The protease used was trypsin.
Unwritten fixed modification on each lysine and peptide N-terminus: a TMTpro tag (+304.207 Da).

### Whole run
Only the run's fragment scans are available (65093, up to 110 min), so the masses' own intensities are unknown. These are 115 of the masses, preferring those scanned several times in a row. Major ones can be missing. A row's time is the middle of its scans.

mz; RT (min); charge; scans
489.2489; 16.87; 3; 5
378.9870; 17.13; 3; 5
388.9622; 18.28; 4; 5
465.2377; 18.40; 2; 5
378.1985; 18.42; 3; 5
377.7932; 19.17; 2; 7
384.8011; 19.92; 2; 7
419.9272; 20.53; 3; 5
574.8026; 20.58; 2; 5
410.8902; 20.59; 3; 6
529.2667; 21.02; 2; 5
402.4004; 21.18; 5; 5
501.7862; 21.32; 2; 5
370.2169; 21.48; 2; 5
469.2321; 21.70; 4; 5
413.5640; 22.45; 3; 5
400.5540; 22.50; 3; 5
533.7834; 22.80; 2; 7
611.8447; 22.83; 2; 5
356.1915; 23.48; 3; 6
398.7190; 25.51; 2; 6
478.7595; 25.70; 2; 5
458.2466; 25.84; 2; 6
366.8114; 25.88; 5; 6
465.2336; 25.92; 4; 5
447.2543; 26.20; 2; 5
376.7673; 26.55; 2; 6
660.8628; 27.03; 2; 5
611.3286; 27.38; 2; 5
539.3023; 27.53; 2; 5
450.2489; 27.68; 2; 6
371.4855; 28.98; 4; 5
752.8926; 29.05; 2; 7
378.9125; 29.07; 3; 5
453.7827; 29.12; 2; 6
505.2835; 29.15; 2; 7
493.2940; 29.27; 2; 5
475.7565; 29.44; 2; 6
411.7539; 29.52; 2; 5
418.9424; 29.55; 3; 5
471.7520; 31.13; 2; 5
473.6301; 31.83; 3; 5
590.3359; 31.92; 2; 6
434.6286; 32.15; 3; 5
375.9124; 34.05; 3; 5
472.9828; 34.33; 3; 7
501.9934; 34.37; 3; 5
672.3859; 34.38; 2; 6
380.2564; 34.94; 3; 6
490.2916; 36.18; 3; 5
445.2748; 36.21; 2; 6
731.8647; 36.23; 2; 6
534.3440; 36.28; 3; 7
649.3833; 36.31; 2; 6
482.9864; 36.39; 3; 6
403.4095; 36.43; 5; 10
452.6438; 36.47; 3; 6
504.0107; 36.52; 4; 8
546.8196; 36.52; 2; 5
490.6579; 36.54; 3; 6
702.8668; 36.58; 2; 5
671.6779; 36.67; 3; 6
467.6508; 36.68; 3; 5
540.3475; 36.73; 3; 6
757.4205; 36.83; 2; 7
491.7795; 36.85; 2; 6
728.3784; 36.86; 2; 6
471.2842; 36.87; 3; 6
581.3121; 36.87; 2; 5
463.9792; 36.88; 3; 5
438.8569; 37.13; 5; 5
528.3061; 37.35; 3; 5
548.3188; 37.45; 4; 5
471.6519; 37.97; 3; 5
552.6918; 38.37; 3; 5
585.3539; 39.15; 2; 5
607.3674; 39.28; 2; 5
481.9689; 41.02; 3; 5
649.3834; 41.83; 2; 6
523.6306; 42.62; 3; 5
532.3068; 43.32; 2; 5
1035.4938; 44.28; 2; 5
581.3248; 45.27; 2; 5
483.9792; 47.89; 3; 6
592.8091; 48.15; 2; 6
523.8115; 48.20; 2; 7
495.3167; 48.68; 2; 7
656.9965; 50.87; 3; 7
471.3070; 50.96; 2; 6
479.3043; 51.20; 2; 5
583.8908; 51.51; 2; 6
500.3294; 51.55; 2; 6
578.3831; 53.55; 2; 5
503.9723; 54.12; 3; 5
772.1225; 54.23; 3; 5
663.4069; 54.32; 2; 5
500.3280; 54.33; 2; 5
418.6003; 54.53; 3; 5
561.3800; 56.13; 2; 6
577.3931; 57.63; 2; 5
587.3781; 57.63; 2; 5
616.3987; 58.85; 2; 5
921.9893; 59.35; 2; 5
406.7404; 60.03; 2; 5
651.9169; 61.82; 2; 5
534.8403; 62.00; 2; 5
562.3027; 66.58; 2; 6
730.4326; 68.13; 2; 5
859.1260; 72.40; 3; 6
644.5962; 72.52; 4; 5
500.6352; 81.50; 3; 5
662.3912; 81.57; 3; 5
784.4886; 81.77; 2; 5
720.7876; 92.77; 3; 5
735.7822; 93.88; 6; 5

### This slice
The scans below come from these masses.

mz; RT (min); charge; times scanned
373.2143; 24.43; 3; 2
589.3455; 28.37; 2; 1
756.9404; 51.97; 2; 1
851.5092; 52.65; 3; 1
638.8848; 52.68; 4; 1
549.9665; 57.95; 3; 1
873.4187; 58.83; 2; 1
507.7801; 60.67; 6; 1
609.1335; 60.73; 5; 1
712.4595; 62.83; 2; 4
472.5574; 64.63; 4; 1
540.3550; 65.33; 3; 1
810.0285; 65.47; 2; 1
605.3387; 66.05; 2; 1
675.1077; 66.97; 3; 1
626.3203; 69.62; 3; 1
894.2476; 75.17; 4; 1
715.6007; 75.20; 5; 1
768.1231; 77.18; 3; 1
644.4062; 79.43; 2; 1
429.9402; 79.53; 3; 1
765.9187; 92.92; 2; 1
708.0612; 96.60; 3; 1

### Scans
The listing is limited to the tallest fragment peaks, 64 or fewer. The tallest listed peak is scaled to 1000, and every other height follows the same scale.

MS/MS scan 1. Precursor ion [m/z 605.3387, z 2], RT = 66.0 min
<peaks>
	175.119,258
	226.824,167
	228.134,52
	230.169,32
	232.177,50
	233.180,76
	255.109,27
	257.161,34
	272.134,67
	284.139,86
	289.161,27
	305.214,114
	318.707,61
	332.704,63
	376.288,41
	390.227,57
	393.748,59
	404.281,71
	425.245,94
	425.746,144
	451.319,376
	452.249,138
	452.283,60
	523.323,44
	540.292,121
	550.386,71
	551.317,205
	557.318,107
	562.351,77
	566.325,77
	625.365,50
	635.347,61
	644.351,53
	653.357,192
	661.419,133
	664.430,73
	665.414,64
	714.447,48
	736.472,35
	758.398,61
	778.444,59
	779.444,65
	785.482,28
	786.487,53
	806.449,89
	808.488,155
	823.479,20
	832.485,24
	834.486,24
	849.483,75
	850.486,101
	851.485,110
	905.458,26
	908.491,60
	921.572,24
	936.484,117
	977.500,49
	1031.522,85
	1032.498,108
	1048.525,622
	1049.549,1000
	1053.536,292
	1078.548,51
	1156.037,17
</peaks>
Peptide: FNSPWVR
Probability: 0.98
Alternative assignments: none in contention
Assigned peaks: 175.119 -> y1 +R, 557.318 -> y4 +PWV, 644.351 -> y5 +S, 758.398 -> y6 +N, 452.283 -> b1 +F, 566.325 -> b2 +N, 653.357 -> b3 +S, 936.484 -> b5 +PW, 257.161 -> y2-NH3, 540.292 -> y4-NH3, 635.347 -> b3-H2O, 625.365 -> a3, 908.491 -> a5, 305.214 -> whole tag

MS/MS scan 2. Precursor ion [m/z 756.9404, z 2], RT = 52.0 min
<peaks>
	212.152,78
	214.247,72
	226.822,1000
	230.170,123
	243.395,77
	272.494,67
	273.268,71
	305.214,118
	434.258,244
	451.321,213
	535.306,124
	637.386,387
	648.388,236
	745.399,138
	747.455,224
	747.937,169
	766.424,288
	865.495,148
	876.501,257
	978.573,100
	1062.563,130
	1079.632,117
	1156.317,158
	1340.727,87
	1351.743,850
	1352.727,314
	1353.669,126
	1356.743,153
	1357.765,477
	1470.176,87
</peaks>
Peptide: ETLVEGEK
Probability: 0.99
Alternative assignments: none in contention
Assigned peaks: 451.321 -> y1 +K, 637.386 -> y3 +GE, 766.424 -> y4 +E, 865.495 -> y5 +V, 978.573 -> y6 +L, 1079.632 -> y7 +T, 434.258 -> b1 +E, 535.306 -> b2 +T, 648.388 -> b3 +L, 747.455 -> b4 +V, 876.501 -> b5 +E, 1062.563 -> b7 +GE, 747.937 -> prec-H2O 2+, 305.214 -> whole tag

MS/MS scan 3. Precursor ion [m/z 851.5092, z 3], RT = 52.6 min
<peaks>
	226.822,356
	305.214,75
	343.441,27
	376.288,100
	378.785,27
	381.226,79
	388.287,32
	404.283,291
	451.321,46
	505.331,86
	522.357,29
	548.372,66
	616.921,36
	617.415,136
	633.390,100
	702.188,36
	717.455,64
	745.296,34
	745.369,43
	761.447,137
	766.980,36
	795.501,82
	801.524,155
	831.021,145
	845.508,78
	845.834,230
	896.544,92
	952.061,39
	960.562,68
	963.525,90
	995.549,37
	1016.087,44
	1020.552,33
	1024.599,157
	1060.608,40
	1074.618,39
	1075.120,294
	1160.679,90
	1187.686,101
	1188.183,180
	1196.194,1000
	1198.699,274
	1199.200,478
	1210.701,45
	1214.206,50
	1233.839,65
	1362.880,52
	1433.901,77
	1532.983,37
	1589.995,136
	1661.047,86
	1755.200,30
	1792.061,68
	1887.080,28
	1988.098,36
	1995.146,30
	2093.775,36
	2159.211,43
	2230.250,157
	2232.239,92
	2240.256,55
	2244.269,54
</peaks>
Peptide: VTQQMAGVAEKPRPK
Probability: 0.99
Alternative assignments: none in contention
Assigned peaks: 451.321 -> y1 +K, 548.372 -> y2 +P, 801.524 -> y4 +PR, 1233.839 -> y5 +K, 617.415 -> y5 2+, 1362.880 -> y6 +E, 1433.901 -> y7 +A, 717.455 -> y7 2+, 1532.983 -> y8 +V, 766.980 -> y8 2+, 1589.995 -> y9 +G, 795.501 -> y9 2+, 1661.047 -> y10 +A, 831.021 -> y10 2+, 1792.061 -> y11 +M, 896.544 -> y11 2+, 960.562 -> y12 2+ +Q, 1024.599 -> y13 2+ +Q, 1075.120 -> y14 2+ +T, 404.283 -> b1 +V, 505.331 -> b2 +T, 633.390 -> b3 +Q, 761.447 -> b4 +Q, 963.525 -> b6 +MA, 1020.552 -> b7 +G, 952.061 -> y12-NH3 2+, 1016.087 -> y13-NH3 2+, 1988.098 -> b13-NH3, 376.288 -> a1, 845.508 -> prec-H2O 3+, 845.834 -> prec-NH3 3+, 305.214 -> whole tag

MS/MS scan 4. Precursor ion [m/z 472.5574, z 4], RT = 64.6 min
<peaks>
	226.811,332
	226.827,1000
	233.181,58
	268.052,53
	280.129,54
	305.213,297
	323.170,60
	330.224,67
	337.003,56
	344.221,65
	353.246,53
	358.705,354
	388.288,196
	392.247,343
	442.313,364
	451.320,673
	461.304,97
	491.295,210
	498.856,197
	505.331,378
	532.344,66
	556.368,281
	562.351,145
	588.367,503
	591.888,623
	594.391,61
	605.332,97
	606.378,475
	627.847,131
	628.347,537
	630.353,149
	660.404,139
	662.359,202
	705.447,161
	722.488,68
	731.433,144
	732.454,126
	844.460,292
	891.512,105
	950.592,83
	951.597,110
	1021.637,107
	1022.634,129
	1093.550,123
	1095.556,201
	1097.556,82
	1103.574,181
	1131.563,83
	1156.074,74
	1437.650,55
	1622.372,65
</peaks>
Peptide: SITVADLKK
Probability: 0.99
Alternative assignments: none in contention
Assigned peaks: 451.320 -> y1 +K, 442.313 -> y2 2+ +K, 498.856 -> y3 2+ +L, 556.368 -> y4 2+ +D, 591.888 -> y5 2+ +A, 392.247 -> b1 +S, 505.331 -> b2 +I, 606.378 -> b3 +T, 705.447 -> b4 +V, 891.512 -> b6 +AD, 588.367 -> b3-H2O, 732.454 -> internal-ADLK, 305.213 -> whole tag

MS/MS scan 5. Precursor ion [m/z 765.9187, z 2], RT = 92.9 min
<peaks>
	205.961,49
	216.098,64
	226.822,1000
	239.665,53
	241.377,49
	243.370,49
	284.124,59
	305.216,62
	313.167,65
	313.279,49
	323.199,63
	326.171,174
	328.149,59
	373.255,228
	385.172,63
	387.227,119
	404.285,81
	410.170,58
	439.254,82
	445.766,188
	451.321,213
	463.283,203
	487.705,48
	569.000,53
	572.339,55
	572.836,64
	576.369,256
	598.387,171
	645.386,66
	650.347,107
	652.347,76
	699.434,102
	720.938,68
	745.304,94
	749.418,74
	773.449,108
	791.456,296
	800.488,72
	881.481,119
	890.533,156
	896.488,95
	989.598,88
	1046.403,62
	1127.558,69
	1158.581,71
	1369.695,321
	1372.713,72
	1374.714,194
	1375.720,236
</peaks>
Peptide: VMDVFFDVVR
Probability: 0.90
Alternative assignments: none in contention
Assigned peaks: 373.255 -> y3 +VVR, 881.481 -> y7, 1127.558 -> y9 +MD, 404.285 -> b1 +V, 650.347 -> b3 +MD, 749.418 -> b4 +V, 896.488 -> b5 +F, 1158.581 -> b7 +FD, 305.216 -> whole tag
Likely interfering peptide: SAISQVVTAETLLPIDLGM[+15.9949]TTFK [z=4] - 451.321 -> y1, 463.283 -> b2, 576.369 -> b3, 598.387 -> y2, 699.434 -> y3, 791.456 -> b5, 800.488 -> y4, 989.598 -> b7

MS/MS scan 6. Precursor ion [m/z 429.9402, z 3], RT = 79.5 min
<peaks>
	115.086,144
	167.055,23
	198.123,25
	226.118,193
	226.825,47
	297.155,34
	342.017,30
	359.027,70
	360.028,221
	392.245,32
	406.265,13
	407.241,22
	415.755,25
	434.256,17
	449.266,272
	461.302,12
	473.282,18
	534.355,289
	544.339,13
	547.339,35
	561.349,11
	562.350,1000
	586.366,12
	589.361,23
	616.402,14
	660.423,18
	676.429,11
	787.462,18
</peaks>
Peptide: GVAGLINAIR
Probability: 0.90
Alternative assignments: none in contention
Assigned peaks: 473.282 -> y4, 586.366 -> y5 +I, 461.302 -> b2 +GV, 589.361 -> b4 +AG

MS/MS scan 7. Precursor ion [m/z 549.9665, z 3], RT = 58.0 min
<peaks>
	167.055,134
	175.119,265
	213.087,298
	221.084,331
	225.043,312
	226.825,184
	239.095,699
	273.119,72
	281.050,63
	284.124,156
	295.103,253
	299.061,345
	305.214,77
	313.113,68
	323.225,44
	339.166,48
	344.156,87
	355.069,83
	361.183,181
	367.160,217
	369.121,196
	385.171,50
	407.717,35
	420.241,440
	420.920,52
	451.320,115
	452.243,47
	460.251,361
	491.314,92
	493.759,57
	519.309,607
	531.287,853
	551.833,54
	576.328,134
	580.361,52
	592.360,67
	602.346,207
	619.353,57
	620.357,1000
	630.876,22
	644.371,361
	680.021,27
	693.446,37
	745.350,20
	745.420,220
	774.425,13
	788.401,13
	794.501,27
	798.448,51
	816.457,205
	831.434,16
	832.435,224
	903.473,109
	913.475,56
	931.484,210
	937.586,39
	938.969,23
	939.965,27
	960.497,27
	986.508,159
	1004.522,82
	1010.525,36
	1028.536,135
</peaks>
Peptide: DVTPDATLAVADR
Probability: 0.99
Alternative assignments: none in contention
Assigned peaks: 175.119 -> y1 +R, 361.183 -> y3 +AD, 460.251 -> y4 +V, 531.287 -> y5 +A, 644.371 -> y6 +L, 745.420 -> y7 +T, 816.457 -> y8 +A, 931.484 -> y9 +D, 1028.536 -> y10 +P, 420.241 -> b1 +D, 519.309 -> b2 +V, 620.357 -> b3 +T, 832.435 -> b5 +PD, 903.473 -> b6 +A, 1004.522 -> b7 +T, 273.119 -> y2-NH3, 344.156 -> y3-NH3, 798.448 -> y8-H2O, 913.475 -> y9-H2O, 1010.525 -> y10-H2O, 602.346 -> b3-H2O, 986.508 -> b7-H2O, 491.314 -> a2, 592.360 -> a3, 213.087 -> internal-PD, 284.124 -> internal-PDA, 385.171 -> internal-TPDA, 305.214 -> whole tag

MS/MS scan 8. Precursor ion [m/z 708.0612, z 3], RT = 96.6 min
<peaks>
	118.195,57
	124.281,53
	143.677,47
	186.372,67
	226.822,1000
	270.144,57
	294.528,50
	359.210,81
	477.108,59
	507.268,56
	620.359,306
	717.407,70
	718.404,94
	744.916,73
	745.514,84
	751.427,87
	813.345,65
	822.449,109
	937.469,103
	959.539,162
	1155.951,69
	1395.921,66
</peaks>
Peptide: SLDPLEILDITTANFR
Probability: 0.90
Alternative assignments: none in contention
Assigned peaks: 507.268 -> y4, 822.449 -> y7 +ITT, 937.469 -> y8 +D, 620.359 -> b3 +SLD, 717.407 -> b4 +P, 959.539 -> b6 +LE

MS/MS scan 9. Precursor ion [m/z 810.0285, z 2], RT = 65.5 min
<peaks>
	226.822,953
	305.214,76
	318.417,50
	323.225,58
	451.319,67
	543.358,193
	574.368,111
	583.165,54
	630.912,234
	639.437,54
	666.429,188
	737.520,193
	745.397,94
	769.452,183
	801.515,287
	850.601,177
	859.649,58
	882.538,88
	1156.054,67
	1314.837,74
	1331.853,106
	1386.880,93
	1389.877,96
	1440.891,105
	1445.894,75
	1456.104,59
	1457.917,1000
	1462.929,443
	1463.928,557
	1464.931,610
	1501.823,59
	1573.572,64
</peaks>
Peptide: KLPEALAIR
Probability: 0.99
Alternative assignments: none in contention
Assigned peaks: 543.358 -> y5, 769.452 -> y7 +PE, 882.538 -> y8 +L, 737.520 -> b1 +K, 850.601 -> b2 +L, 574.368 -> b5 2+ +PEA, 630.912 -> b6 2+ +L, 1331.853 -> b7 +A, 666.429 -> b7 2+, 1314.837 -> b7-NH3, 801.515 -> prec-NH3 2+, 305.214 -> whole tag

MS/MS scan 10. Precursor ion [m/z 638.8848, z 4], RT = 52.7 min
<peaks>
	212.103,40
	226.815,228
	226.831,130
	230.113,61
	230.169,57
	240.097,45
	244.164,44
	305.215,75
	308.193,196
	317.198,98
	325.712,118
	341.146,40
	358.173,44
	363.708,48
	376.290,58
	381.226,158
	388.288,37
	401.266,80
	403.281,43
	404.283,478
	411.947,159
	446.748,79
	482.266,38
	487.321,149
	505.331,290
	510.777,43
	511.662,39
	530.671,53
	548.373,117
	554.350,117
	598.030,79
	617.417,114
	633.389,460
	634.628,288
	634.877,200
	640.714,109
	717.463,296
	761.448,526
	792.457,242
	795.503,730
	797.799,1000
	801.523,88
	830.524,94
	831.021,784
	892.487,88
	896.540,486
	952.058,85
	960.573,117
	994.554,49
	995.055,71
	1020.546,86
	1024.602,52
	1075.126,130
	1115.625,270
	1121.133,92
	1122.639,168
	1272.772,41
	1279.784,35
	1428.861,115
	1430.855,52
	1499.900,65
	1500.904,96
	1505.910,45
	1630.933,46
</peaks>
Same neutral mass as scan 3, in a different charge state and at about the same time. The peaks in common include that scan's y5 2+, y7 2+, y9 2+, y10 2+, y11 2+, y12 2+, y13 2+ and y14 2+.
Peptide: VTQQMAGVAEKPRPK
Probability: 0.99
Alternative assignments: none in contention
Assigned peaks: 548.373 -> y2 +PK, 801.523 -> y4 +PR, 401.266 -> y4 2+, 617.417 -> y5 2+ +K, 411.947 -> y5 3+, 717.463 -> y7 2+ +AE, 511.662 -> y8 3+ +V, 795.503 -> y9 2+ +G, 530.671 -> y9 3+, 831.021 -> y10 2+ +A, 554.350 -> y10 3+, 896.540 -> y11 2+ +M, 598.030 -> y11 3+, 960.573 -> y12 2+ +Q, 640.714 -> y12 3+, 1024.602 -> y13 2+ +Q, 1075.126 -> y14 2+ +T, 404.283 -> b1 +V, 505.331 -> b2 +T, 633.389 -> b3 +Q, 761.448 -> b4 +Q, 892.487 -> b5 +M, 1020.546 -> b7 +AG, 952.058 -> y12-NH3 2+, 487.321 -> b2-H2O, 376.290 -> a1, 634.628 -> prec-NH3 4+, 212.103 -> internal-TQ-H2O, 230.113 -> internal-TQ, 358.173 -> internal-TQQ, 305.215 -> whole tag, 634.877 -> prec-NH3 4+ 13C

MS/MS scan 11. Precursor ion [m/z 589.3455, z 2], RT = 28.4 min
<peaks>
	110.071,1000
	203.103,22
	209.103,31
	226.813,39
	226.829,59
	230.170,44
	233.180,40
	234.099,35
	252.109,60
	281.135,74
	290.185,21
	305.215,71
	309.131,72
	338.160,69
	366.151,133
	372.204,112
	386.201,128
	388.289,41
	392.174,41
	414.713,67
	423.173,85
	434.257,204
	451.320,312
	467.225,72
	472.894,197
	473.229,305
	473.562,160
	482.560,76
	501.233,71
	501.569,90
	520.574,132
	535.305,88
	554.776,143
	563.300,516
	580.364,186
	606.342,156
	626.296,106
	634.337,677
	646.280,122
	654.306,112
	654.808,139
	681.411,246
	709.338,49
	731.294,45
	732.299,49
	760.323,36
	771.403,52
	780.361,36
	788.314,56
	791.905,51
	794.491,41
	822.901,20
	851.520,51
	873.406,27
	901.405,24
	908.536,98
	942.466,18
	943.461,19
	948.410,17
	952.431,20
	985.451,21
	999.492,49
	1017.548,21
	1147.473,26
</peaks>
Peptide: none found

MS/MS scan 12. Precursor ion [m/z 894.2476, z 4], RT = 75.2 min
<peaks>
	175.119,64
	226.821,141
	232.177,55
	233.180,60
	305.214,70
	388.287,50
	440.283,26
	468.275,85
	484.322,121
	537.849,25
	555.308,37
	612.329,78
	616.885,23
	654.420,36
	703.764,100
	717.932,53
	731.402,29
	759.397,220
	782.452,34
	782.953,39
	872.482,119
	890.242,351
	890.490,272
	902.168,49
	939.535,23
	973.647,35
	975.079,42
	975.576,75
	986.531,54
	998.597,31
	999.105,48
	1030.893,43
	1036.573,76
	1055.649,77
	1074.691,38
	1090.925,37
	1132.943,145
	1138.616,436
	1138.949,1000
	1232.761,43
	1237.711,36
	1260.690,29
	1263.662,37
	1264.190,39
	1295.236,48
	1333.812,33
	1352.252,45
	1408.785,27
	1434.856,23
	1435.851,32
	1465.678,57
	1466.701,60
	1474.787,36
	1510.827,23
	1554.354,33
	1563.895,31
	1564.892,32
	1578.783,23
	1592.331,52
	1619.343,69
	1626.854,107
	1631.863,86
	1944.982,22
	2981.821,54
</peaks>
Peptide: YSGFLNNYSDLKETTSATGKPVLR
Probability: 0.99
Alternative assignments: none in contention
Assigned peaks: 175.119 -> y1 +R, 484.322 -> y4 +PVL, 973.647 -> y6 +GK, 1074.691 -> y7 +T, 537.849 -> y7 2+, 1232.761 -> y9 +SA, 616.885 -> y9 2+, 1333.812 -> y10 +T, 1434.856 -> y11 +T, 717.932 -> y11 2+, 1563.895 -> y12 +E, 782.452 -> y12 2+, 998.597 -> y13 2+ +K, 703.764 -> y14 3+ +L, 1237.711 -> y17 2+ +YSD, 468.275 -> b1 +Y, 555.308 -> b2 +S, 612.329 -> b3 +G, 759.397 -> b4 +F, 872.482 -> b5 +L, 986.531 -> b6 +N, 1465.678 -> b10, 1578.783 -> b11 +L, 1030.893 -> b20 3+, 440.283 -> a1, 731.402 -> a4, 305.214 -> whole tag, 782.953 -> y12 2+ 13C, 999.105 -> y13 2+ 13C, 1435.851 -> y11 13C, 1564.892 -> y12 13C

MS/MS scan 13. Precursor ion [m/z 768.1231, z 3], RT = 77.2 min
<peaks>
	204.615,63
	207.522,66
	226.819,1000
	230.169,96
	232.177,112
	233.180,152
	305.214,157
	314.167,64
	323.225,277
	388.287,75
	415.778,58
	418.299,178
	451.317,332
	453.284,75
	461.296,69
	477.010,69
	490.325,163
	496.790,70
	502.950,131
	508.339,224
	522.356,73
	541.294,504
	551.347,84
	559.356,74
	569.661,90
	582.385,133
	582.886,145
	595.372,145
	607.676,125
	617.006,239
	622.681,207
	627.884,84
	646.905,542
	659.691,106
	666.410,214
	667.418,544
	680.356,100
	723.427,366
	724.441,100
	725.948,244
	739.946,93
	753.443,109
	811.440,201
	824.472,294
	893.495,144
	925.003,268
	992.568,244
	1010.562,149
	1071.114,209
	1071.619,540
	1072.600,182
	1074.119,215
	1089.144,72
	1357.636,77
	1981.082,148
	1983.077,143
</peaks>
Peptide: LKELAEWTGGTGK
Probability: 0.99
Alternative assignments: none in contention
Assigned peaks: 451.317 -> y1 +K, 508.339 -> y2 +G, 666.410 -> y4 +GT, 723.427 -> y5 +G, 824.472 -> y6 +T, 1010.562 -> y7 +W, 418.299 -> b1 +L, 490.325 -> b3 2+ +KE, 582.385 -> b5 2+ +LA, 646.905 -> b6 2+ +E, 739.946 -> b7 2+ +W, 305.214 -> whole tag, 582.886 -> b5 2+ 13C

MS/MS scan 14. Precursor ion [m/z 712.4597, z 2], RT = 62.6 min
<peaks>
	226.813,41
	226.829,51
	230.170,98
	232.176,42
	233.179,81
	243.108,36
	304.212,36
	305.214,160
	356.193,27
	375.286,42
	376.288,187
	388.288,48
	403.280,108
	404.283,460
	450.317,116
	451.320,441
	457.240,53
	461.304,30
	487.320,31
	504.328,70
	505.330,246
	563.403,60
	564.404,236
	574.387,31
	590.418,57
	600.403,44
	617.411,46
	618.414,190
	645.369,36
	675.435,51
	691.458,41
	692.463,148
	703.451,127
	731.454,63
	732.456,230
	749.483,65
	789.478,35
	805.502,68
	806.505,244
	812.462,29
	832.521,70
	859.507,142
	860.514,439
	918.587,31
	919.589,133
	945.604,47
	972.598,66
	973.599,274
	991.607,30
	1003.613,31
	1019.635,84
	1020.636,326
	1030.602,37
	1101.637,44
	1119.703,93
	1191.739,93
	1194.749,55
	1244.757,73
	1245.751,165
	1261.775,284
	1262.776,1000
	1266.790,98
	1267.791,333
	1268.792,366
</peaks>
Peptide: VTLNQIK
Probability: 0.99
Alternative assignments: none in contention
Assigned peaks: 451.320 -> y1 +K, 564.404 -> y2 +I, 692.463 -> y3 +Q, 806.505 -> y4 +N, 919.589 -> y5 +L, 1020.636 -> y6 +T, 404.283 -> b1 +V, 505.330 -> b2 +T, 618.414 -> b3 +L, 732.456 -> b4 +N, 860.514 -> b5 +Q, 973.599 -> b6 +I, 675.435 -> y3-NH3, 789.478 -> y4-NH3, 1003.613 -> y6-NH3, 487.320 -> b2-H2O, 600.403 -> b3-H2O, 376.288 -> a1, 590.418 -> a3, 832.521 -> a5, 945.604 -> a6, 703.451 -> prec-H2O 2+, 243.108 -> internal-NQ, 356.193 -> internal-LNQ, 457.240 -> internal-TLNQ, 305.214 -> whole tag

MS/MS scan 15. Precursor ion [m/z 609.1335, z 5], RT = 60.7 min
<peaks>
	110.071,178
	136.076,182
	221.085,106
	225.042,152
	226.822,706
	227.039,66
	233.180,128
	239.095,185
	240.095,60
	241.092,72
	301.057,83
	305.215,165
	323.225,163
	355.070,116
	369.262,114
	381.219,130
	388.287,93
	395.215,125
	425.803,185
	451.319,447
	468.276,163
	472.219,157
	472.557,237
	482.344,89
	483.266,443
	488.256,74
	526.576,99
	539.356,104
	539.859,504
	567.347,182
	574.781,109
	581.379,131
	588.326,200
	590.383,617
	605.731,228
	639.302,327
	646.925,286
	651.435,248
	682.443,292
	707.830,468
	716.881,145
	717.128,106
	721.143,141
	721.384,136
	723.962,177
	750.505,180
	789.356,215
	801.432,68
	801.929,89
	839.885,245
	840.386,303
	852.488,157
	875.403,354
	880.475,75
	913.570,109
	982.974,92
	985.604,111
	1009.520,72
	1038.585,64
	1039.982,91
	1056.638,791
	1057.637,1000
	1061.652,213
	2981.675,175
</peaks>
Peptide: KILDTLATYHEQHRDEPGPGR
Probability: 0.99
Alternative assignments: none in contention
Assigned peaks: 483.266 -> y5, 574.781 -> y10 2+, 639.302 -> y11 2+ +E, 707.830 -> y12 2+ +H, 472.219 -> y12 3+, 789.356 -> y13 2+ +Y, 526.576 -> y13 3+, 839.885 -> y14 2+ +T, 875.403 -> y15 2+ +A, 1039.982 -> y18 2+ +DTL, 369.262 -> b1 2+ +K, 425.803 -> b2 2+ +I, 482.344 -> b3 2+ +L, 539.859 -> b4 2+ +D, 590.383 -> b5 2+ +T, 646.925 -> b6 2+ +L, 682.443 -> b7 2+ +A, 581.379 -> b5-H2O 2+, 723.962 -> b8-H2O 2+, 605.731 -> prec-NH3 5+, 110.071 -> imm(H), 136.076 -> imm(Y), 305.215 -> whole tag, 472.557 -> y12 3+ 13C, 840.386 -> y14 2+ 13C

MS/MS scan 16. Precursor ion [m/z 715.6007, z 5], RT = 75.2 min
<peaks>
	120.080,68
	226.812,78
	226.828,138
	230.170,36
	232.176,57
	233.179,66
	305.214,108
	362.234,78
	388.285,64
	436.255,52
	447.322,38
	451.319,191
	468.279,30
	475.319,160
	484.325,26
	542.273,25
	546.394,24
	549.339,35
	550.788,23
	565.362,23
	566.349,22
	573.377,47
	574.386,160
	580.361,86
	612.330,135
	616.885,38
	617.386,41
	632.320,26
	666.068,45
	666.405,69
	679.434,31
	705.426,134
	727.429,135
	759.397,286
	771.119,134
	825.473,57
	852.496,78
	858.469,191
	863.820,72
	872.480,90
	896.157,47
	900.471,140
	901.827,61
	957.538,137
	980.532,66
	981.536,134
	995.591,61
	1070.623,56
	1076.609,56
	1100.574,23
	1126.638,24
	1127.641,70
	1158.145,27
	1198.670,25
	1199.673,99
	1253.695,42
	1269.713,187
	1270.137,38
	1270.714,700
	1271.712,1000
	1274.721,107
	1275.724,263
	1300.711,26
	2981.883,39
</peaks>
Same neutral mass as scan 12, at another charge and at about the same time. Recurring here: that scan's b1, b3, b4, b5, y4 and y9 2+.
Peptide: YSGFLNNYSDLKETTSATGKPVLR
Probability: 0.90
Alternative assignments: none in contention
Assigned peaks: 484.325 -> y4, 573.377 -> y8 2+, 616.885 -> y9 2+ +S, 666.068 -> y13 3+, 771.119 -> y16 3+ +SDL, 825.473 -> y17 3+ +Y, 468.279 -> b1 +Y, 612.330 -> b3 +SG, 759.397 -> b4 +F, 872.480 -> b5 +L, 1100.574 -> b7 +NN, 120.080 -> imm(F), 305.214 -> whole tag, 617.386 -> y9 2+ 13C, 666.405 -> y13 3+ 13C
Likely interfering peptide: GIVMFEK [z=2] - 451.319 -> y1, 475.319 -> b2, 574.386 -> b3, 580.361 -> y2, 705.426 -> b4, 727.429 -> y3, 852.496 -> b5, 858.469 -> y4, 957.538 -> y5, 981.536 -> b6, 1070.623 -> y6

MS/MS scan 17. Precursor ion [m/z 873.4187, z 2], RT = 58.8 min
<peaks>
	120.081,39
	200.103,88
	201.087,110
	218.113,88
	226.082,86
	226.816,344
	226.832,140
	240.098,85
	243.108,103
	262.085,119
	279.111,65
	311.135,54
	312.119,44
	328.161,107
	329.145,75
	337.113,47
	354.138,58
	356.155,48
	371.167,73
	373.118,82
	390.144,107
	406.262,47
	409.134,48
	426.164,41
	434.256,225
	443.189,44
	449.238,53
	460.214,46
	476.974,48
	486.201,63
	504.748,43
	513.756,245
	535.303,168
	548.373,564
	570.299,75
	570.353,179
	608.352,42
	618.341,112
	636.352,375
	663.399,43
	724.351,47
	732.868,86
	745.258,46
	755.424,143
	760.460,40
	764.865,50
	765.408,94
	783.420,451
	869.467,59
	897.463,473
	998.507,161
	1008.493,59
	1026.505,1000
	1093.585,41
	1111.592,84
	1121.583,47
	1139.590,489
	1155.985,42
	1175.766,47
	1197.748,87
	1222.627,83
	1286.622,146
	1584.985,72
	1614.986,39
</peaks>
Peptide: ETTFNELM[+15.9949]NQQA
Probability: 0.99
Alternative assignments: none in contention
Assigned peaks: 218.113 -> y2 +QA, 460.214 -> y4 +NQ, 434.256 -> b1 +E, 535.303 -> b2 +T, 636.352 -> b3 +T, 783.420 -> b4 +F, 897.463 -> b5 +N, 1026.505 -> b6 +E, 1139.590 -> b7 +L, 1286.622 -> b8 +M[+15.9949], 200.103 -> y2-H2O, 201.087 -> y2-NH3, 328.161 -> y3-H2O, 329.145 -> y3-NH3, 443.189 -> y4-NH3, 618.341 -> b3-H2O, 765.408 -> b4-H2O, 1008.493 -> b6-H2O, 1121.583 -> b7-H2O, 1222.627 -> b8-CH4SO, 406.262 -> a1, 608.352 -> a3, 755.424 -> a4, 869.467 -> a5, 998.507 -> a6, 1111.592 -> a7, 243.108 -> internal-NQ, 262.085 -> internal-M[+15.9949]N, 371.167 -> internal-NQQ, 390.144 -> internal-M[+15.9949]NQ, 120.081 -> imm(F)

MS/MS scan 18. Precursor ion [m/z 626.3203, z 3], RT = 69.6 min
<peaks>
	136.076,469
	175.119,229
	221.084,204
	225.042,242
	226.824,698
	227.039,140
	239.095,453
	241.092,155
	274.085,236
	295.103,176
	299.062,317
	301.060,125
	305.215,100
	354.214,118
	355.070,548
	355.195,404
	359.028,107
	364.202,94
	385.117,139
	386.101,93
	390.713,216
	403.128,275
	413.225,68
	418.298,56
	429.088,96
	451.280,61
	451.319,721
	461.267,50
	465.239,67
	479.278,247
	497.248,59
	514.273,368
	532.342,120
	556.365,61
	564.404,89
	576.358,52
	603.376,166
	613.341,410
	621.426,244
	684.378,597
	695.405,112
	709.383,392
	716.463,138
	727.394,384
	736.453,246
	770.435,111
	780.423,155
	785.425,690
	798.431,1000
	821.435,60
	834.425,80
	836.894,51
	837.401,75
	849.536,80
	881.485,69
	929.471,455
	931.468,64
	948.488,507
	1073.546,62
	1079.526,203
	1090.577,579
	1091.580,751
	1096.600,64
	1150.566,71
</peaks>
Peptide: SSFTAMYTAVTTHR
Probability: 0.99
Alternative assignments: none in contention
Assigned peaks: 175.119 -> y1 +R, 413.225 -> y3 +TH, 514.273 -> y4 +T, 613.341 -> y5 +V, 684.378 -> y6 +A, 785.425 -> y7 +T, 948.488 -> y8 +Y, 1079.526 -> y9 +M, 1150.566 -> y10 +A, 479.278 -> b2 +SS, 727.394 -> b4 +FT, 798.431 -> b5 +A, 929.471 -> b6 +M, 497.248 -> y4-NH3, 931.468 -> y8-NH3, 461.267 -> b2-H2O, 709.383 -> b4-H2O, 780.423 -> b5-H2O, 451.280 -> a2, 770.435 -> a5, 136.076 -> imm(Y), 305.215 -> whole tag

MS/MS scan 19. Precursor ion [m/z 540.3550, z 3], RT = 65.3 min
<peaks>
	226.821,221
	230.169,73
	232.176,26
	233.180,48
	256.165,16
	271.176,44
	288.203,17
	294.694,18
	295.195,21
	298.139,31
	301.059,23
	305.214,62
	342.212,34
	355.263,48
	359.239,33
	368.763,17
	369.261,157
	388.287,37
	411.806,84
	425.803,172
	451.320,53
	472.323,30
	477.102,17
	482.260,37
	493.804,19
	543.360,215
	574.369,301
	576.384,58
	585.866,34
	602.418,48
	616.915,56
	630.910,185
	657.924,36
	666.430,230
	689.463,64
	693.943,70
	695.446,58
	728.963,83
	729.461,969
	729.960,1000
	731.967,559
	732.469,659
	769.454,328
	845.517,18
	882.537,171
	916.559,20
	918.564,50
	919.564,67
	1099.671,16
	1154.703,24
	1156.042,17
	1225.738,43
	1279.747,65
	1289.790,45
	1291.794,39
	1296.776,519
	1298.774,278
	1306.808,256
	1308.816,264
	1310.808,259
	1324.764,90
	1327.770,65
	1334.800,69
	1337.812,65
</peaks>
The same neutral mass as scan 9, in a different charge state and at about the same time. Shared peaks include that scan's b5 2+, b6 2+, b7 2+, y5, y7 and y8.
Peptide: KLPEALAIR
Probability: 0.99
Alternative assignments: none in contention
Assigned peaks: 288.203 -> y2 +IR, 359.239 -> y3 +A, 472.323 -> y4 +L, 543.360 -> y5 +A, 769.454 -> y7 +PE, 882.537 -> y8 +L, 369.261 -> b1 2+ +K, 425.803 -> b2 2+ +L, 574.369 -> b5 2+ +PEA, 630.910 -> b6 2+ +L, 666.430 -> b7 2+ +A, 271.176 -> y2-NH3, 342.212 -> y3-NH3, 256.165 -> internal-ALA, 298.139 -> internal-PEA, 482.260 -> internal-PEALA, 305.214 -> whole tag

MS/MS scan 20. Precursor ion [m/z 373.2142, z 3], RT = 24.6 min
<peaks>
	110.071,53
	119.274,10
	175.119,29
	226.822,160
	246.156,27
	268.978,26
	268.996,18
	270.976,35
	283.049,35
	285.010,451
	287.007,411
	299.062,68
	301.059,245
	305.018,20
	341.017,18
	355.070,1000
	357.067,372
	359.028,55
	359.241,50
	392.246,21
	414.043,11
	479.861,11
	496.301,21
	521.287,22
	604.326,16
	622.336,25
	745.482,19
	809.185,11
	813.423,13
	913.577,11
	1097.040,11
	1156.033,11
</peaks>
Peptide: SETHIAR
Probability: 0.90
Alternative assignments: none in contention
Assigned peaks: 175.119 -> y1 +R, 246.156 -> y2 +A, 359.241 -> y3 +I, 496.301 -> y4 +H, 392.246 -> b1 +S, 521.287 -> b2 +E, 622.336 -> b3 +T, 604.326 -> b3-H2O, 110.071 -> imm(H)

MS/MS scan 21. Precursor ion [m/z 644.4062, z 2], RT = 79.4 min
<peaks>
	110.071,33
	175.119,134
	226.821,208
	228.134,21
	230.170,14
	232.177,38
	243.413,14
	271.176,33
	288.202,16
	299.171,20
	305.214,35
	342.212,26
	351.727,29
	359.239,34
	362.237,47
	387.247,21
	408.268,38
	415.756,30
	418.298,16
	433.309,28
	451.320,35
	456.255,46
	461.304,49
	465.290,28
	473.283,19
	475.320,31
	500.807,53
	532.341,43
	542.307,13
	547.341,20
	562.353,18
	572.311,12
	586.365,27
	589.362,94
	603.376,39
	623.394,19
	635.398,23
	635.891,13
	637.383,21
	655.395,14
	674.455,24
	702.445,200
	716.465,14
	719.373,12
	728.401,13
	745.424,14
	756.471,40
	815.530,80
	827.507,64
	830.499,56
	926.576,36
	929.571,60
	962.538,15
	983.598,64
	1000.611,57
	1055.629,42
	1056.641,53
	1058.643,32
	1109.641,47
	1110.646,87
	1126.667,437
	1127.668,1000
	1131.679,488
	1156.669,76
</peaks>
The same neutral mass as scan 6, in a different charge state and at about the same time. Shared peaks include that scan's b2, b4, y4 and y5.
Peptide: GVAGLINAIR
Probability: 0.99
Alternative assignments: none in contention
Assigned peaks: 175.119 -> y1 +R, 288.202 -> y2 +I, 359.239 -> y3 +A, 473.283 -> y4 +N, 586.365 -> y5 +I, 756.471 -> y7 +GL, 827.507 -> y8 +A, 926.576 -> y9 +V, 362.237 -> b1 +G, 461.304 -> b2 +V, 532.341 -> b3 +A, 589.362 -> b4 +G, 702.445 -> b5 +L, 815.530 -> b6 +I, 929.571 -> b7 +N, 1000.611 -> b8 +A, 271.176 -> y2-NH3, 342.212 -> y3-NH3, 456.255 -> y4-NH3, 433.309 -> a2, 674.455 -> a5, 635.398 -> prec-H2O 2+, 635.891 -> prec-NH3 2+, 228.134 -> internal-VAG, 299.171 -> internal-INA, 305.214 -> whole tag

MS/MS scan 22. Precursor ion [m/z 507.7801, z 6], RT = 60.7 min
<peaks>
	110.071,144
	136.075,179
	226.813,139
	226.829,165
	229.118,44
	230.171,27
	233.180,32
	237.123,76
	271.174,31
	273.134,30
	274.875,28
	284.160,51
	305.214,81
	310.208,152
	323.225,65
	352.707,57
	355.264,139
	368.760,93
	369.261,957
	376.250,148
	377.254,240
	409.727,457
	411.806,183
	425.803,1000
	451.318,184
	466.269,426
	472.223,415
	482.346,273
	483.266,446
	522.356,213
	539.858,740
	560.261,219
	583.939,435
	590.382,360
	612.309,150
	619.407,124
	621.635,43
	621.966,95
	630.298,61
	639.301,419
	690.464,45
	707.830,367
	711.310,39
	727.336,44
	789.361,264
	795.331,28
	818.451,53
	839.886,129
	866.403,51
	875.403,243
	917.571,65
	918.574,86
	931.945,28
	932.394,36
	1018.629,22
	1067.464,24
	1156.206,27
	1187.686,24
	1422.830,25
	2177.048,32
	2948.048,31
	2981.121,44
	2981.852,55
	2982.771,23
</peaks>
Same neutral mass as scan 15, at another charge and at about the same time. The peaks in common include scan 15's b5 2+, y5, y11 2+, y12 2+, y12 3+, y13 2+, y14 2+ and y15 2+.
Peptide: KILDTLATYHEQHRDEPGPGR
Probability: 0.99
Alternative assignments: none in contention
Assigned peaks: 483.266 -> y5, 612.309 -> y6 +E, 727.336 -> y7 +D, 639.301 -> y11 2+, 707.830 -> y12 2+ +H, 472.223 -> y12 3+, 789.361 -> y13 2+ +Y, 839.886 -> y14 2+ +T, 560.261 -> y14 3+, 875.403 -> y15 2+ +A, 583.939 -> y15 3+, 931.945 -> y16 2+ +L, 621.635 -> y16 3+, 369.261 -> b1 2+ +K, 425.803 -> b2 2+ +I, 482.346 -> b3 2+ +L, 539.858 -> b4 2+ +D, 590.382 -> b5 2+ +T, 866.403 -> y8-NH3, 630.298 -> y11-H2O 2+, 229.118 -> internal-LD, 110.071 -> imm(H), 136.075 -> imm(Y), 305.214 -> whole tag

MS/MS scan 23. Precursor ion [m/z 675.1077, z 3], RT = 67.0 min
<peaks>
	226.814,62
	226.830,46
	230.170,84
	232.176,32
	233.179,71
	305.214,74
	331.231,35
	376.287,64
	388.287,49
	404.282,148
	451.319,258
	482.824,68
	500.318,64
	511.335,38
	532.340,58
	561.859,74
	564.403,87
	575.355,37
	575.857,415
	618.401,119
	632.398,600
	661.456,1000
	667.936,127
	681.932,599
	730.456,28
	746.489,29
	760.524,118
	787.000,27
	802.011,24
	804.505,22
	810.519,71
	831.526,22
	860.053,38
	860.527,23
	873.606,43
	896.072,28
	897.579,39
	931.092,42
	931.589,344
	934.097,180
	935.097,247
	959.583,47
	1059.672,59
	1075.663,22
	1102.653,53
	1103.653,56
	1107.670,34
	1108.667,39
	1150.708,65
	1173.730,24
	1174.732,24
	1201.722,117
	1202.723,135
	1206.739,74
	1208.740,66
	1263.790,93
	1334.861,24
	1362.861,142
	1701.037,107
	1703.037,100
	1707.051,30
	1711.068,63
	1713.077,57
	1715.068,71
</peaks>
Peptide: VQKGELVPLK
Probability: 0.99
Alternative assignments: none in contention
Assigned peaks: 451.319 -> y1 +K, 564.403 -> y2 +L, 661.456 -> y3 +P, 331.231 -> y3 2+, 760.524 -> y4 +V, 873.606 -> y5 +L, 1059.672 -> y7 +GE, 746.489 -> y8 2+ +K, 810.519 -> y9 2+ +Q, 404.282 -> b1 +V, 532.340 -> b2 +Q, 482.824 -> b3 2+ +K, 511.335 -> b4 2+ +G, 1150.708 -> b5 +E, 575.857 -> b5 2+, 1263.790 -> b6 +L, 632.398 -> b6 2+, 1362.861 -> b7 +V, 681.932 -> b7 2+, 730.456 -> b8 2+ +P, 787.000 -> b9 2+ +L, 802.011 -> y9-NH3 2+, 376.287 -> a1, 1334.861 -> a7, 305.214 -> whole tag

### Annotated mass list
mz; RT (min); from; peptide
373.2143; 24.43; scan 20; SETHIAR
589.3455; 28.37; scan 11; not assigned
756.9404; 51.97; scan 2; ETLVEGEK
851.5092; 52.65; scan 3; VTQQMAGVAEKPRPK
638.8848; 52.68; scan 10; VTQQMAGVAEKPRPK
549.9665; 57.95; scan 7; DVTPDATLAVADR
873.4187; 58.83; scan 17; ETTFNELM[+15.9949]NQQA
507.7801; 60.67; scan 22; KILDTLATYHEQHRDEPGPGR
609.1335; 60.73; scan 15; KILDTLATYHEQHRDEPGPGR
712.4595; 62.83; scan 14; VTLNQIK
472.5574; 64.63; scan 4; SITVADLKK
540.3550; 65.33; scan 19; KLPEALAIR
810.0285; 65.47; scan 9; KLPEALAIR
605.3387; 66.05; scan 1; FNSPWVR
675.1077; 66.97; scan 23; VQKGELVPLK
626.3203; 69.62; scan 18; SSFTAMYTAVTTHR
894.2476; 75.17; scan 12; YSGFLNNYSDLKETTSATGKPVLR
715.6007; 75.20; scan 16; YSGFLNNYSDLKETTSATGKPVLR
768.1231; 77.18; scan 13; LKELAEWTGGTGK
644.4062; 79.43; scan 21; GVAGLINAIR
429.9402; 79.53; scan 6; GVAGLINAIR
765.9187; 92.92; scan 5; VMDVFFDVVR
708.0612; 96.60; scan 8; SLDPLEILDITTANFR